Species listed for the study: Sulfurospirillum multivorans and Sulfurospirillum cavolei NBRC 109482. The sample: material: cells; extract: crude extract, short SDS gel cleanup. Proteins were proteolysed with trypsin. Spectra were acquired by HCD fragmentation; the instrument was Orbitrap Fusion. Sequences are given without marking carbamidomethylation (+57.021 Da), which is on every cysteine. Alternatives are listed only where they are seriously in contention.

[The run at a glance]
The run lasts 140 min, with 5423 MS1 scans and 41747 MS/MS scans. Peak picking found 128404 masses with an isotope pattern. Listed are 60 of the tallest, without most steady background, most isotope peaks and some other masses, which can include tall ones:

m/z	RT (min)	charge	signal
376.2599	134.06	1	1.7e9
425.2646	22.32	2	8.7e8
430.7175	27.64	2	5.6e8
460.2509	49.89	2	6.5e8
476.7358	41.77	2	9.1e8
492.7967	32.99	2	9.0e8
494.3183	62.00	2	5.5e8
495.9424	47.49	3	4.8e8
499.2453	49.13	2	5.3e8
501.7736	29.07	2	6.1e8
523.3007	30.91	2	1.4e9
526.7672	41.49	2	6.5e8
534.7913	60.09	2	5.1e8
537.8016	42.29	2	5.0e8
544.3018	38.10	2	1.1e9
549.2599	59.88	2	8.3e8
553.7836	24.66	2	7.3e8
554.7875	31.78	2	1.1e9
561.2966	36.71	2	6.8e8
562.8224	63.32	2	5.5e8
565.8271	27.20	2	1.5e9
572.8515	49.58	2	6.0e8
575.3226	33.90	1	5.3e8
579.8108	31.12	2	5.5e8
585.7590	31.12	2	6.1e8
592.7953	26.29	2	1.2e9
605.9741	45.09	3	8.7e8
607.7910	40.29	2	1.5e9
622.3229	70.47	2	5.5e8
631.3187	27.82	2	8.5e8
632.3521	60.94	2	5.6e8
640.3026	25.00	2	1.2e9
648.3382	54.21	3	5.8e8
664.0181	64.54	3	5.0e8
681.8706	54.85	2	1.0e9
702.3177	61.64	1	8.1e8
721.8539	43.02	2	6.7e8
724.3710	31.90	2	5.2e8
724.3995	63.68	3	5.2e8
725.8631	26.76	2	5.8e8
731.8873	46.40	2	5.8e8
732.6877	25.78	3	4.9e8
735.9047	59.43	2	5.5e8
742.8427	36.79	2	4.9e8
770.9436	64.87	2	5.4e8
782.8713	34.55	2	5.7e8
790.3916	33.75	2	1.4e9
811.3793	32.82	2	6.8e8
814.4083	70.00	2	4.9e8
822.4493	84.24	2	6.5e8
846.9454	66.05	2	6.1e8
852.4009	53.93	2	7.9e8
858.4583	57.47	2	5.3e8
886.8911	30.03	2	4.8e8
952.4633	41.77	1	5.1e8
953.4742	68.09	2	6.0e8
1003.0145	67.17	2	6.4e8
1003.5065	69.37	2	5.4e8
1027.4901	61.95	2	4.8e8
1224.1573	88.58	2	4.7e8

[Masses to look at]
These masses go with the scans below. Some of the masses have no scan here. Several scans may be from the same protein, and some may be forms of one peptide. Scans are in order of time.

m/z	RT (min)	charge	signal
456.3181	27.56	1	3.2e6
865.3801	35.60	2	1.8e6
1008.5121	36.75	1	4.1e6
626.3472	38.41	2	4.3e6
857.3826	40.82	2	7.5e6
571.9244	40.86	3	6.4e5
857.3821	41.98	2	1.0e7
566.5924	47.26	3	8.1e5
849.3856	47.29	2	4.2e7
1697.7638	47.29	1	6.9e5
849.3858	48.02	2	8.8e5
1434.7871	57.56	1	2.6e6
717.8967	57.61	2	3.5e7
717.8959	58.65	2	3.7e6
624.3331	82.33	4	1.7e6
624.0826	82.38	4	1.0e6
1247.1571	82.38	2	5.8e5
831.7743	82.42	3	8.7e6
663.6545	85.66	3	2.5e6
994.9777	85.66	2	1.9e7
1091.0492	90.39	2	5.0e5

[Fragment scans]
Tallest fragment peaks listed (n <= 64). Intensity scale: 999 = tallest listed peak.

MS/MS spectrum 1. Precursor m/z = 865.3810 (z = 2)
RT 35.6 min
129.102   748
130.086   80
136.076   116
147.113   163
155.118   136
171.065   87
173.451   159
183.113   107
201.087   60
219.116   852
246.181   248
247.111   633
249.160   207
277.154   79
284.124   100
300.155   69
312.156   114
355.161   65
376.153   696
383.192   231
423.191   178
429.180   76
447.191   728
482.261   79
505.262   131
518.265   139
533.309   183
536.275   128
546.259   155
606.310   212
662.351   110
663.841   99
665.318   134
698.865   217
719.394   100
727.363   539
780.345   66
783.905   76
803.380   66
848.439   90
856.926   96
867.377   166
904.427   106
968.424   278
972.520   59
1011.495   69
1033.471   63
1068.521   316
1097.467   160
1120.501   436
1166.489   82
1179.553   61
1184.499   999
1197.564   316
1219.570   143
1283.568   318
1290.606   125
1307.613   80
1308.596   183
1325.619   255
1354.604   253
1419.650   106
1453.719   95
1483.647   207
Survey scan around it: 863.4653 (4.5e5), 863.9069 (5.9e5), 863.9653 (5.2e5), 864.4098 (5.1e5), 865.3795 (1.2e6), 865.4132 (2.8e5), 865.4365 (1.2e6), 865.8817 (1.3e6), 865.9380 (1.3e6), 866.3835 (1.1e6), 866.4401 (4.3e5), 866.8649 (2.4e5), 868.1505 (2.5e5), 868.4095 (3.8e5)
Best match: M[+15.9949]VEAVSETSDELM[+15.9949]EK
Est. probability: 99%
From: Elongation factor G (fusA, A0AA86AJA1)
Peak assignments: 129.102 (y1-H2O); 130.086 (y1-NH3); 147.113 (y1); 183.113 (b2-CH4SO); 201.087 (internal EA); 219.116 (a2); 247.111 (b2); 300.155 (internal VEA); 312.156 (b3-CH4SO); 376.153 (b3); 383.192 (b4-CH4SO); 423.191 (y3); 429.180 (b4-H2O); 447.191 (b4); 482.261 (b5-CH4SO); 518.265 (y4-H2O); 536.275 (y4); 546.259 (b5); 665.318 (y5); 780.345 (y6); 803.380 (y7-CH4SO); 867.377 (y7); 904.427 (y8-CH4SO); 968.424 (y8); 1033.471 (y9-CH4SO); 1097.467 (y9); 1120.501 (y10-CH4SO); 1166.489 (y10-H2O); 1184.499 (y10); 1219.570 (y11-CH4SO); 1283.568 (y11); 1290.606 (y12-CH4SO); 1354.604 (y12); 1419.650 (y13-CH4SO); 1483.647 (y13)
Another precursor seems to contribute: YLKQEGYEITGSDVK, 2+, precursor 865.44. Ions: 246.181 (y2); 277.154 (b2); 505.262 (y5); 533.309 (b4); 606.310 (y6); 662.351 (b5); 719.394 (y7); 848.439 (y8); 1011.495 (y9); 1068.521 (y10); 1197.564 (y11); 1325.619 (y12); 1453.719 (y13)

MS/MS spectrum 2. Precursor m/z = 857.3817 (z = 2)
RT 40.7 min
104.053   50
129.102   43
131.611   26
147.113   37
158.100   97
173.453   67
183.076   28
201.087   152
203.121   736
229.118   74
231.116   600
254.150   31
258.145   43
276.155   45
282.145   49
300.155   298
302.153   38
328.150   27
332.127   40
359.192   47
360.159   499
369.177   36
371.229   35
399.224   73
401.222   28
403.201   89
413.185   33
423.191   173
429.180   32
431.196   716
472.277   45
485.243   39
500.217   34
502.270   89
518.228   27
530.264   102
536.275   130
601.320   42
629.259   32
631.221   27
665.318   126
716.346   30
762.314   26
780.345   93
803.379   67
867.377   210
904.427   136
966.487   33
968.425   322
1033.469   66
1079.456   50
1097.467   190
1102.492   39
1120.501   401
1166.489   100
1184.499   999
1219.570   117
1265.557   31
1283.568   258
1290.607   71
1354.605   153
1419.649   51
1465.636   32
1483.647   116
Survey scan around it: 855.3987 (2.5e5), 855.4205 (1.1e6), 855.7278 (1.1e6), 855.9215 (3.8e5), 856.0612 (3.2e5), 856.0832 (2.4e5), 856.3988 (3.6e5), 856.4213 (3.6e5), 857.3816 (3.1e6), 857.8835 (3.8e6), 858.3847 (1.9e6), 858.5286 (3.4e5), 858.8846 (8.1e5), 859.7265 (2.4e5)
Compared with scan 1, the neutral mass is about 16.00 Da lighter. The peaks in common include scan 1's y6, y7, y8, y9, y10, y11, y12 and y13. Shifted by that mass: that scan's b2 to 231.116, b3 to 360.159, b4 to 431.196, b5 to 530.264.
Best match: MVEAVSETSDELM[+15.9949]EK
Est. probability: 99%
From: Elongation factor G (fusA, A0AA86AJA1)
Peak assignments: 104.053 (immonium M); 129.102 (y1-H2O); 147.113 (y1); 183.076 (internal EA-H2O); 201.087 (internal EA); 203.121 (a2); 229.118 (internal VE); 231.116 (b2); 258.145 (y2-H2O); 276.155 (y2); 282.145 (internal VEA-H2O); 300.155 (internal VEA); 359.192 (y3-CH4SO); 360.159 (b3); 399.224 (internal VEAV); 403.201 (a4); 413.185 (b4-H2O); 423.191 (y3); 431.196 (b4); 472.277 (y4-CH4SO); 502.270 (a5); 530.264 (b5); 536.275 (y4); 601.320 (y5-CH4SO); 665.318 (y5); 716.346 (y6-CH4SO); 780.345 (y6); 803.379 (y7-CH4SO); 867.377 (y7); 904.427 (y8-CH4SO); 968.425 (y8); 1033.469 (y9-CH4SO); 1079.456 (y9-H2O); 1097.467 (y9); 1120.501 (y10-CH4SO); 1166.489 (y10-H2O); 1184.499 (y10); 1219.570 (y11-CH4SO); 1265.557 (y11-H2O); 1283.568 (y11); 1290.607 (y12-CH4SO); 1354.605 (y12); 1419.649 (y13-CH4SO); 1465.636 (y13-H2O); 1483.647 (y13)

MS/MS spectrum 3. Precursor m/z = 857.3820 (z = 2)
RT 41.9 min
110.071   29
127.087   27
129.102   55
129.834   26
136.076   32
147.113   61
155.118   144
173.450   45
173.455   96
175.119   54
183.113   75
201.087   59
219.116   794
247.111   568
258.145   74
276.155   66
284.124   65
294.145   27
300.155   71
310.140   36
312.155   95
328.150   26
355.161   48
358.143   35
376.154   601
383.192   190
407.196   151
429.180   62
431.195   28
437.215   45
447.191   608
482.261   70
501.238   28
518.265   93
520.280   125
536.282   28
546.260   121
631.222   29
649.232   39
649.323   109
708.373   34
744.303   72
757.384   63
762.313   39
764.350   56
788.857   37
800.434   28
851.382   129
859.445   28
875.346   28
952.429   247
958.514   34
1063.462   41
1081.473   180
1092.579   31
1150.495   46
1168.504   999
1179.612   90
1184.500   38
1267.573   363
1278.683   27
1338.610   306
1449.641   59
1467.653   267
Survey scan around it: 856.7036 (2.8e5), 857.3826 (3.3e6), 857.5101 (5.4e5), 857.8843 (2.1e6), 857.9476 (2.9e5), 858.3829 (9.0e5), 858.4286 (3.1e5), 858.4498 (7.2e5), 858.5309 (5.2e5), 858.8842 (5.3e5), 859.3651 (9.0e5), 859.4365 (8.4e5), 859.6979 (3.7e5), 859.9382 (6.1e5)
Relative to scan 1, the neutral mass is about 16.00 Da lighter. Recurring here: that scan's b2, b3, b4, b5 and y1. Moved by the same mass: that scan's y3 to 407.196, y4 to 520.280, y5 to 649.323, y6 to 764.350, y7 to 851.382.
Best match: M[+15.9949]VEAVSETSDELMEK
Est. probability: 99%
From: Elongation factor G (fusA, A0AA86AJA1)
Peak assignments: 129.102 (y1-H2O); 147.113 (y1); 183.113 (b2-CH4SO); 201.087 (internal EA); 219.116 (a2); 247.111 (b2); 258.145 (y2-H2O); 276.155 (y2); 312.155 (b3-CH4SO); 358.143 (b3-H2O); 376.154 (b3); 383.192 (b4-CH4SO); 407.196 (y3); 429.180 (b4-H2O); 447.191 (b4); 482.261 (b5-CH4SO); 518.265 (a5); 520.280 (y4); 546.260 (b5); 649.323 (y5); 764.350 (y6); 851.382 (y7); 952.429 (y8); 1063.462 (y9-H2O); 1081.473 (y9); 1150.495 (y10-H2O); 1168.504 (y10); 1267.573 (y11); 1338.610 (y12); 1449.641 (y13-H2O); 1467.653 (y13)
Another precursor seems to contribute: DALHVSHVVPLGDAER, 2+, precursor 857.95. Ions: 175.119 (y1); 300.155 (b3); 437.215 (b4); 536.282 (b5); 757.384 (y7); 859.445 (b8); 958.514 (b9); 1092.579 (y10); 1179.612 (y11); 1278.683 (y12)

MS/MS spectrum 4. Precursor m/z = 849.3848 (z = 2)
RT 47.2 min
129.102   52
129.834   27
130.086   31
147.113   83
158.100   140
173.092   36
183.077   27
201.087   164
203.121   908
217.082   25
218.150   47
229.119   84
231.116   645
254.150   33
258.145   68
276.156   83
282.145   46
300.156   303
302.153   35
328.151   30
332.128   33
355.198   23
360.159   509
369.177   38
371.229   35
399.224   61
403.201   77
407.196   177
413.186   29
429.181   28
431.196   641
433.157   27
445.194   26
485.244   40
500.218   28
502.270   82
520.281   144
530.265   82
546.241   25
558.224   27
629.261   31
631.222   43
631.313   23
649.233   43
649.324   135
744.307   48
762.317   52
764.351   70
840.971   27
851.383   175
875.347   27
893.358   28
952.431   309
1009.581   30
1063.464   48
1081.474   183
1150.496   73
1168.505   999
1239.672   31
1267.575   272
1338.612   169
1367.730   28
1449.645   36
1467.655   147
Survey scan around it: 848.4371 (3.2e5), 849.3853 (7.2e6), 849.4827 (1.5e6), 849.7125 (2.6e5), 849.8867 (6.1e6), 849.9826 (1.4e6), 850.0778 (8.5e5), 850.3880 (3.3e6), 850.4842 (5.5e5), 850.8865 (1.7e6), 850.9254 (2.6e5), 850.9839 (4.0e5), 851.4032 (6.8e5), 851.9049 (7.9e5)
Compared with scan 2, the neutral mass is about 15.99 Da lighter. Recurring here: that scan's b2, b3, b4, b5, y1 and y2. Shifted by that mass: that scan's y3 to 407.196, y4 to 520.281, y5 to 649.324, y6 to 764.351, y7 to 851.383.
Best match: MVEAVSETSDELMEK
Est. probability: 99%
From: Elongation factor G (fusA, A0AA86AJA1)
Peak assignments: 129.102 (y1-H2O); 130.086 (y1-NH3); 147.113 (y1); 173.092 (internal EA-CO); 183.077 (internal EA-H2O); 201.087 (internal EA); 203.121 (a2); 217.082 (internal SE); 229.119 (internal VE); 231.116 (b2); 258.145 (y2-H2O); 276.156 (y2); 282.145 (internal VEA-H2O); 300.156 (internal VEA); 360.159 (b3); 399.224 (internal VEAV); 403.201 (a4); 407.196 (y3); 413.186 (b4-H2O); 431.196 (b4); 433.157 (internal ETSD); 445.194 (internal SDEL); 502.270 (y4-H2O); 520.281 (y4); 530.265 (b5); 631.313 (y5-H2O); 649.324 (y5); 764.351 (y6); 851.383 (y7); 952.431 (y8); 1063.464 (y9-H2O); 1081.474 (y9); 1150.496 (y10-H2O); 1168.505 (y10); 1267.575 (y11); 1338.612 (y12); 1449.645 (y13-H2O); 1467.655 (y13)

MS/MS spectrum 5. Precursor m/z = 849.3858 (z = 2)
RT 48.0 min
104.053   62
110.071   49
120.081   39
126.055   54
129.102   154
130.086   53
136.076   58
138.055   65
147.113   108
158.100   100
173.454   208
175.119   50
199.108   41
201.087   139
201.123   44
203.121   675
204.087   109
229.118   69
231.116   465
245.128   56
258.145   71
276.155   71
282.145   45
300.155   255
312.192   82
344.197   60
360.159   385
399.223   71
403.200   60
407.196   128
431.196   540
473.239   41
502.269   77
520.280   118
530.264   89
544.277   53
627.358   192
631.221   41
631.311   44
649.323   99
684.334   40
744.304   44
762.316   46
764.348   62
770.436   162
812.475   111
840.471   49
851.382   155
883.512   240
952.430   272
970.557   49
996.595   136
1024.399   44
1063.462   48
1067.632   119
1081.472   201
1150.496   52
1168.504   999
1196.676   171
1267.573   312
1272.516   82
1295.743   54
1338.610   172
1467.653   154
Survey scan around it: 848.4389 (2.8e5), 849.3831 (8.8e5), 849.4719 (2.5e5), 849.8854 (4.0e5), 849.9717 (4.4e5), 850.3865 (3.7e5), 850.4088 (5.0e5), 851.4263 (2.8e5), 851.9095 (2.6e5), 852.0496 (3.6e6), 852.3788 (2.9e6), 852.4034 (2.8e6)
Same precursor as scan 4. The peaks in common include scan 4's y6, y7, y8, y9, y10, y11, y12 and y13.
Best match: MVEAVSETSDELMEK
Est. probability: 99%
From: Elongation factor G (fusA, A0AA86AJA1)
Peak assignments: 104.053 (immonium M); 129.102 (y1-H2O); 130.086 (y1-NH3); 147.113 (y1); 201.087 (internal EA); 201.123 (internal VE-CO); 203.121 (a2); 229.118 (internal VE); 231.116 (b2); 258.145 (y2-H2O); 276.155 (y2); 282.145 (internal VEA-H2O); 300.155 (internal VEA); 360.159 (b3); 399.223 (internal VEAV); 403.200 (a4); 407.196 (y3); 431.196 (b4); 502.269 (y4-H2O); 520.280 (y4); 530.264 (b5); 631.311 (y5-H2O); 649.323 (y5); 764.348 (y6); 851.382 (y7); 952.430 (y8); 1063.462 (y9-H2O); 1081.472 (y9); 1150.496 (y10-H2O); 1168.504 (y10); 1267.573 (y11); 1338.610 (y12); 1467.653 (y13)

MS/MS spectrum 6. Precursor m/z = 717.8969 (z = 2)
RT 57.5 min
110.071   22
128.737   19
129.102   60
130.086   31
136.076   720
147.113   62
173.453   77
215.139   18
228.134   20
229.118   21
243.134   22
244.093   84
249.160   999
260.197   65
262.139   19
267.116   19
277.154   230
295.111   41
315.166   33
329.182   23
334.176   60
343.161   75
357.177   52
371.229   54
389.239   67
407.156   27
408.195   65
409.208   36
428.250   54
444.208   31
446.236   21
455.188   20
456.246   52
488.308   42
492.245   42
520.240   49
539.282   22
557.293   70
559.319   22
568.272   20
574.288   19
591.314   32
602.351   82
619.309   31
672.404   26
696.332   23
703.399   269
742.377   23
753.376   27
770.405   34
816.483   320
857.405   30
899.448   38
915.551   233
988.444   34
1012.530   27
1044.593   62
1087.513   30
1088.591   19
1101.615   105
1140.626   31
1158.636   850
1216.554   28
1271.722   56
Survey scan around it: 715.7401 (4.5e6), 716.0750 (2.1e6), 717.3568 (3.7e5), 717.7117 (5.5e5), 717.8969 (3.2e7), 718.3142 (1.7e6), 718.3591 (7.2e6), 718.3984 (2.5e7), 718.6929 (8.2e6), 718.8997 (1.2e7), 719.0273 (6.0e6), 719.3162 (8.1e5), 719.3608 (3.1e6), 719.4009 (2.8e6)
Best match: YLGGEVLTNVEIK
Est. probability: 99%
From: Elongation factor G (fusA, A0AA86AJA1)
Peak assignments: 129.102 (y1-H2O); 130.086 (y1-NH3); 136.076 (immonium Y); 147.113 (y1); 215.139 (internal LT); 228.134 (internal LGG); 229.118 (internal EV); 243.134 (internal EI); 244.093 (internal GGE); 249.160 (a2); 260.197 (y2); 277.154 (b2); 315.166 (internal TNV); 329.182 (internal LTN); 334.176 (b3); 343.161 (internal NVE); 357.177 (internal LGGE); 371.229 (y3-H2O); 389.239 (y3); 428.250 (internal VLTN); 444.208 (internal TNVE); 456.246 (internal NVEI); 488.308 (y4); 492.245 (a5); 520.240 (b5); 591.314 (a6); 602.351 (y5); 619.309 (b6); 703.399 (y6); 816.483 (y7); 915.551 (y8); 1044.593 (y9); 1101.615 (y10); 1140.626 (y11-H2O); 1158.636 (y11); 1271.722 (y12)
Another precursor seems to contribute: TSHEIQKIEVMDYAVFDK, 3+, precursor 718.36. Ions: 262.139 (y2); 409.208 (y3); 455.188 (b4); 568.272 (b5); 696.332 (b6); 742.377 (y6); 857.405 (y7); 988.444 (y8); 1087.513 (y9); 1216.554 (y10)

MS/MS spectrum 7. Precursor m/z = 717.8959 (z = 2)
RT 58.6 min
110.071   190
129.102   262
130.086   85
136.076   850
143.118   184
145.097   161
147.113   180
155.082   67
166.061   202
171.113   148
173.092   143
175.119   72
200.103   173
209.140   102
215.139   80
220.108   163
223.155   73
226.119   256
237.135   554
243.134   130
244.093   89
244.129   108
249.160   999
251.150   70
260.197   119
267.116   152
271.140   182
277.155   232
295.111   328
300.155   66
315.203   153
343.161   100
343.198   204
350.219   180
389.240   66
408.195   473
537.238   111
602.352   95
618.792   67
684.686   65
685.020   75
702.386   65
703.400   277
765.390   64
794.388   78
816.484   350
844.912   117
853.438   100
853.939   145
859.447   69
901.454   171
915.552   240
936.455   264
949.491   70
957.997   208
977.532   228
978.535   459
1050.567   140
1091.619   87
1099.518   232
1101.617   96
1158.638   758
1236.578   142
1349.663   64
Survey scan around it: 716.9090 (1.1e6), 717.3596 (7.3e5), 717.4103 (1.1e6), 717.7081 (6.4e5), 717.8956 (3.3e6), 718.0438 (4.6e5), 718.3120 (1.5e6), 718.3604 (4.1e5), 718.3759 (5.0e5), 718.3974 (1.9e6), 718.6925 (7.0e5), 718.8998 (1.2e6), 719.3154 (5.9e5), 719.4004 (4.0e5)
The same precursor as scan 6. Recurring here: scan 6's y2, y3, y5, y6, y7, y8, y10 and y11.
Best match: YLGGEVLTNVEIK
Est. probability: 99%
From: Elongation factor G (fusA, A0AA86AJA1)
Peak assignments: 129.102 (y1-H2O); 130.086 (y1-NH3); 136.076 (immonium Y); 147.113 (y1); 244.093 (internal GGE); 249.160 (a2); 260.197 (y2); 277.155 (b2); 343.161 (internal NVE); 343.198 (y6-H2O++); 389.240 (y3); 602.352 (y5); 703.400 (y6); 816.484 (y7); 915.552 (y8); 1101.617 (y10); 1158.638 (y11)

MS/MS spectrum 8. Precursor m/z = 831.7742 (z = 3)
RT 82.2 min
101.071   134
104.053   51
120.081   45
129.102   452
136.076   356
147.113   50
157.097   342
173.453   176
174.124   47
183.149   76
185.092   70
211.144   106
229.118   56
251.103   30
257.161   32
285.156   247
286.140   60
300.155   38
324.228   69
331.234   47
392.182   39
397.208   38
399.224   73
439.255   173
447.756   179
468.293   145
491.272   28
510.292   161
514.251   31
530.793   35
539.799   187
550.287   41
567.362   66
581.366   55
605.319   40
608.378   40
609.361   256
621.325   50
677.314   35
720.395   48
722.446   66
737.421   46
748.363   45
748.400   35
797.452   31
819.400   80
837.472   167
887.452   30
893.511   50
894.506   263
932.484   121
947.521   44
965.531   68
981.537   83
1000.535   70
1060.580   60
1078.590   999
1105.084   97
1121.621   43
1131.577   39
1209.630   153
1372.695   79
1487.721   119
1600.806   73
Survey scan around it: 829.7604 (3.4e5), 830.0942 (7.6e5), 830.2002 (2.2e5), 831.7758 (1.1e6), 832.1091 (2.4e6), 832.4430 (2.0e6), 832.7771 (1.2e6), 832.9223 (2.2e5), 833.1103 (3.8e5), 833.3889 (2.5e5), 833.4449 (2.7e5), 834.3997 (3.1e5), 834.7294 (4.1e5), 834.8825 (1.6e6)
Best match: GVQPLLDAVIDYMPSPTEVHAIK
Est. probability: 99%
From: Elongation factor G (fusA, A0AA86AJA1)
Peak assignments: 101.071 (immonium Q); 104.053 (immonium M); 129.102 (a2); 136.076 (immonium Y); 147.113 (y1); 157.097 (b2); 183.149 (internal PL-CO); 185.092 (internal PS); 211.144 (internal PL); 229.118 (internal LD); 257.161 (a3); 285.156 (b3); 286.140 (internal DAV); 300.155 (internal LDA); 324.228 (internal PLL); 331.234 (y3); 392.182 (internal IDY); 399.224 (internal LDAV); 439.255 (internal PLLD); 447.756 (y8++); 468.293 (y4); 491.272 (y9++); 510.292 (internal PLLDA); 530.793 (y10-H2O++); 539.799 (y10++); 567.362 (y5); 605.319 (y11++); 608.378 (b6); 609.361 (internal PLLDAV); 797.452 (y7); 893.511 (b9); 894.506 (y8); 981.537 (y9); 1060.580 (y10-H2O); 1078.590 (y10); 1105.084 (y20++); 1121.621 (b11); 1209.630 (y11); 1372.695 (y12); 1487.721 (y13); 1600.806 (y14)

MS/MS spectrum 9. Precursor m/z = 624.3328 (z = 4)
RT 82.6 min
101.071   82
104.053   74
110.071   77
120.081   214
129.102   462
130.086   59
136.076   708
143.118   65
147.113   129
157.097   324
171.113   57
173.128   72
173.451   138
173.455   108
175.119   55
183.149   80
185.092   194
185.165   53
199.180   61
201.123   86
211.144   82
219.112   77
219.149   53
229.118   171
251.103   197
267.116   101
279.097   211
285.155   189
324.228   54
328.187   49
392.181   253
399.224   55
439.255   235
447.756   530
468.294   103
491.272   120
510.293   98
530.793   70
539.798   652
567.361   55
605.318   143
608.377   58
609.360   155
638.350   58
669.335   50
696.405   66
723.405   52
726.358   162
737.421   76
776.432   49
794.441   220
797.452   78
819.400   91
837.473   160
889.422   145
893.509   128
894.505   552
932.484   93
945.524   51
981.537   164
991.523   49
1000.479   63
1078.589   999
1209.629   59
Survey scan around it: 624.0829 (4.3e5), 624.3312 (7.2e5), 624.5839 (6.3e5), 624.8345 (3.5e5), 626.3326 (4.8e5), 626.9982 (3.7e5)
Best match: GVQPLLDAVIDYMPSPTEVHAIK as its M+1 isotope
Est. probability: 99%
From: Elongation factor G (fusA, A0AA86AJA1)
Peak assignments: 101.071 (immonium Q); 104.053 (immonium M); 110.071 (immonium H); 129.102 (a2); 130.086 (y1-NH3); 136.076 (immonium Y); 143.118 (internal AV-CO); 147.113 (y1); 157.097 (b2); 171.113 (internal AV); 183.149 (internal PL-CO); 185.092 (internal PS); 201.123 (internal LD-CO); 211.144 (internal PL); 229.118 (internal LD); 251.103 (internal DY-CO); 279.097 (internal DY); 285.155 (b3); 324.228 (internal PLL); 328.187 (internal VID); 392.181 (internal IDY); 399.224 (internal LDAV); 439.255 (internal PLLD); 447.756 (y8++); 468.294 (y4); 491.272 (y9++); 510.293 (internal PLLDA); 530.793 (y10-H2O++); 539.798 (y10++); 567.361 (y5); 605.318 (y11++); 608.377 (b6); 609.360 (internal PLLDAV); 696.405 (y6); 723.405 (b7); 776.432 (b8-H2O); 794.441 (b8); 797.452 (y7); 893.509 (b9); 894.505 (y8); 981.537 (y9); 1078.589 (y10); 1209.629 (y11)

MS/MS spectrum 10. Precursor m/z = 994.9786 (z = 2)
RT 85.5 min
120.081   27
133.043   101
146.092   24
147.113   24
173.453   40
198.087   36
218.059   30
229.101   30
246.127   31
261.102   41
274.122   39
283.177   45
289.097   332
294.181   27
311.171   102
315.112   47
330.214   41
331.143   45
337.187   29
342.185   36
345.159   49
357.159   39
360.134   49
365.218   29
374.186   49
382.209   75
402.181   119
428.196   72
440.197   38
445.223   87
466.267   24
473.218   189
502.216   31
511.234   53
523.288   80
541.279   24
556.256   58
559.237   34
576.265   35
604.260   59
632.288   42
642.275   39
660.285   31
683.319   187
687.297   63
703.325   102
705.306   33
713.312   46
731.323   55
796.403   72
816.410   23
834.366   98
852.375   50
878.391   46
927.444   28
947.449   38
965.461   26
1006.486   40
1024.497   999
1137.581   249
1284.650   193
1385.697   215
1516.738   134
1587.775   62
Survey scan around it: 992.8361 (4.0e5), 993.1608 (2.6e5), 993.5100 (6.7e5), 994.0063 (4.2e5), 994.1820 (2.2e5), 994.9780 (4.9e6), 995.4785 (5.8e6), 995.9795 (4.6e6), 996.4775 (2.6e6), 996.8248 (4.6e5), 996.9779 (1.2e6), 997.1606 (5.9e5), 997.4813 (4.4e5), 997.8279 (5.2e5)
Best match: AGCLAMTFIPMICGTAFK
Est. probability: 99%
From: Elongation factor G (fusA, A0AA86AJA1)
Peak assignments: 120.081 (immonium F); 133.043 (immonium C(cam)); 147.113 (y1); 218.059 (internal GC); 229.101 (internal PM); 246.127 (internal CL-CO); 261.102 (a3); 274.122 (internal CL); 289.097 (b3); 294.181 (y2); 331.143 (internal GCL); 342.185 (internal IPM); 345.159 (internal CLA); 365.218 (y3); 374.186 (a4); 402.181 (b4); 445.223 (a5); 466.267 (y4); 473.218 (b5); 502.216 (internal PMIC); 523.288 (y5); 559.237 (internal PMICG); 576.265 (a6); 604.260 (b6); 660.285 (internal PMICGT); 683.319 (y6); 687.297 (b7-H2O); 705.306 (b7); 796.403 (y7); 834.366 (b8-H2O); 852.375 (b8); 927.444 (y8); 947.449 (b9-H2O); 965.461 (b9); 1006.486 (y9-H2O); 1024.497 (y9); 1137.581 (y10); 1284.650 (y11); 1385.697 (y12); 1516.738 (y13); 1587.775 (y14)

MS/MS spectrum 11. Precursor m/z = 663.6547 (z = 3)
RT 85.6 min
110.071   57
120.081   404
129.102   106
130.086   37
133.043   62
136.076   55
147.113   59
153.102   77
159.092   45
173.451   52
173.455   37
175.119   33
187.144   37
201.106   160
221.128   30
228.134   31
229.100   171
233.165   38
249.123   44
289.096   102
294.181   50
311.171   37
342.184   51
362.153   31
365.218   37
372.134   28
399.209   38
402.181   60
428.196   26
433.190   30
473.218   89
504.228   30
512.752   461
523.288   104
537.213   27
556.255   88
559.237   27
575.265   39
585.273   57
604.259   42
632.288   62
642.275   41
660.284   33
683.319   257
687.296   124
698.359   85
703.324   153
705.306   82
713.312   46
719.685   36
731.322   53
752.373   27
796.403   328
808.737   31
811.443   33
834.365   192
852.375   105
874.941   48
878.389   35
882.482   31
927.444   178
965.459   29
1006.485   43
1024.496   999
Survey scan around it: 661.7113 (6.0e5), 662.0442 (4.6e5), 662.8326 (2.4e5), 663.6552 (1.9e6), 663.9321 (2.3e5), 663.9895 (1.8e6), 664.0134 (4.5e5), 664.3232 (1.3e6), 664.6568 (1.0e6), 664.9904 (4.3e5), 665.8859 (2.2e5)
Same neutral mass as scan 10, in a different charge state and at about the same time. Shared peaks include that scan's y1, y2, y3, y5, y6, y7, y8 and y9.
Best match: AGCLAMTFIPMICGTAFK
Est. probability: 99%
From: Elongation factor G (fusA, A0AA86AJA1)
Peak assignments: 120.081 (immonium F); 129.102 (y1-H2O); 130.086 (y1-NH3); 133.043 (immonium C(cam)); 147.113 (y1); 201.106 (internal PM-CO); 221.128 (internal TF-CO); 229.100 (internal PM); 249.123 (internal TF); 289.096 (b3); 294.181 (y2); 342.184 (internal IPM); 365.218 (y3); 402.181 (b4); 473.218 (b5); 512.752 (y9++); 523.288 (y5); 559.237 (internal PMICG); 604.259 (b6); 660.284 (internal PMICGT); 683.319 (y6); 687.296 (b7-H2O); 705.306 (b7); 796.403 (y7); 834.365 (b8-H2O); 852.375 (b8); 927.444 (y8); 965.459 (b9); 1006.485 (y9-H2O); 1024.496 (y9)

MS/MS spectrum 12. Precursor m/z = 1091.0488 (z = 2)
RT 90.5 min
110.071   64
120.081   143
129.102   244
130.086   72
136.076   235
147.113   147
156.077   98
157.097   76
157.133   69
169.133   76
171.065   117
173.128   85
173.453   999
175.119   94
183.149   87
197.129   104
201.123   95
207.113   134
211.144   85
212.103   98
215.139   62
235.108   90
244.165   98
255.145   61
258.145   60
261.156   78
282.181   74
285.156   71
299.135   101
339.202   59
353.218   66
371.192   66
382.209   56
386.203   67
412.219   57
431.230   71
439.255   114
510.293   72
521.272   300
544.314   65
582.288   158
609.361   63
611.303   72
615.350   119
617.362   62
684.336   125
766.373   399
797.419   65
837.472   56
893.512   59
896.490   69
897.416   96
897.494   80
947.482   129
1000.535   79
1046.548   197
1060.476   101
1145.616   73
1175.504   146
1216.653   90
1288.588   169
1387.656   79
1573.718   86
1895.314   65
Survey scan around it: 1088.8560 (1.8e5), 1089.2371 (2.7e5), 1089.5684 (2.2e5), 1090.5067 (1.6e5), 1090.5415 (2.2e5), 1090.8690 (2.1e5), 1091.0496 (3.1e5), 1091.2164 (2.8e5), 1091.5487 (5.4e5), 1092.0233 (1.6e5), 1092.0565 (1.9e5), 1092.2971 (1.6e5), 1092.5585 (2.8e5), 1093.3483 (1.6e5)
Against scan 8, this peptide measures about 312.22 Da lighter. Shared peaks include that scan's b2, b3 and b9. Shifted by that mass: that scan's y4 to 156.077 (y1 here), y5 to 255.145 (y2 here), y8 to 582.288 (y5 here), y10 to 766.373 (y7 here), y11 to 897.416 (y8 here).
Best match: GVQPLLDAVIDYMPSPTEVH
Est. probability: 99%
From: Elongation factor G (fusA, A0AA86AJA1)
Peak assignments: 110.071 (immonium H); 129.102 (a2); 136.076 (immonium Y); 156.077 (y1); 157.097 (b2); 255.145 (y2); 285.156 (b3); 339.202 (internal QPL); 382.209 (b4); 439.255 (internal PLLD); 510.293 (internal PLLDA); 582.288 (y5); 609.361 (internal PLLDAV); 611.303 (internal PSPTEV); 766.373 (y7); 893.512 (b9); 897.416 (y8); 1060.476 (y9); 1175.504 (y10); 1288.588 (y11); 1387.656 (y12); 1573.718 (y14)

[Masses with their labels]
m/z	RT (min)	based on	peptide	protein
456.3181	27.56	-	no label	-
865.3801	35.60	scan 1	M[+15.9949]VEAVSETSDELM[+15.9949]EK	fusA
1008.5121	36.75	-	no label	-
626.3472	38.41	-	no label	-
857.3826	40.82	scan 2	MVEAVSETSDELM[+15.9949]EK	fusA
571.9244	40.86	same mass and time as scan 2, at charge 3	MVEAVSETSDELM[+15.9949]EK	fusA
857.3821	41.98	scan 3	M[+15.9949]VEAVSETSDELMEK	fusA
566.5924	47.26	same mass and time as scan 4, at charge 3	MVEAVSETSDELMEK	fusA
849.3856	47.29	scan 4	MVEAVSETSDELMEK	fusA
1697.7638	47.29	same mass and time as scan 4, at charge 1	MVEAVSETSDELMEK	fusA
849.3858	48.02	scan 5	MVEAVSETSDELMEK	fusA
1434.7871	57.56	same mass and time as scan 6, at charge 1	YLGGEVLTNVEIK	fusA
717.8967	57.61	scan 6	YLGGEVLTNVEIK	fusA
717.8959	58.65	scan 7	YLGGEVLTNVEIK	fusA
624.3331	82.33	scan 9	GVQPLLDAVIDYMPSPTEVHAIK as its M+1 isotope	fusA
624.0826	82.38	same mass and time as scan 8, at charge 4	GVQPLLDAVIDYMPSPTEVHAIK	fusA
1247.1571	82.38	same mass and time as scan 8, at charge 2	GVQPLLDAVIDYMPSPTEVHAIK	fusA
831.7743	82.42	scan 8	GVQPLLDAVIDYMPSPTEVHAIK	fusA
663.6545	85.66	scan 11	AGCLAMTFIPMICGTAFK	fusA
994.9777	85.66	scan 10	AGCLAMTFIPMICGTAFK	fusA
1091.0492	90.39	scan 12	GVQPLLDAVIDYMPSPTEVH	fusA

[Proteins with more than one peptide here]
- Scans 1, 2, 3, 4, 5, 6, 7, 8, 9, 10, 11 and 12: 5 peptides of Elongation factor G (fusA, A0AA86AJA1). These scans cover residues 216-243, 248-265 and 268-290 of its 692 residues.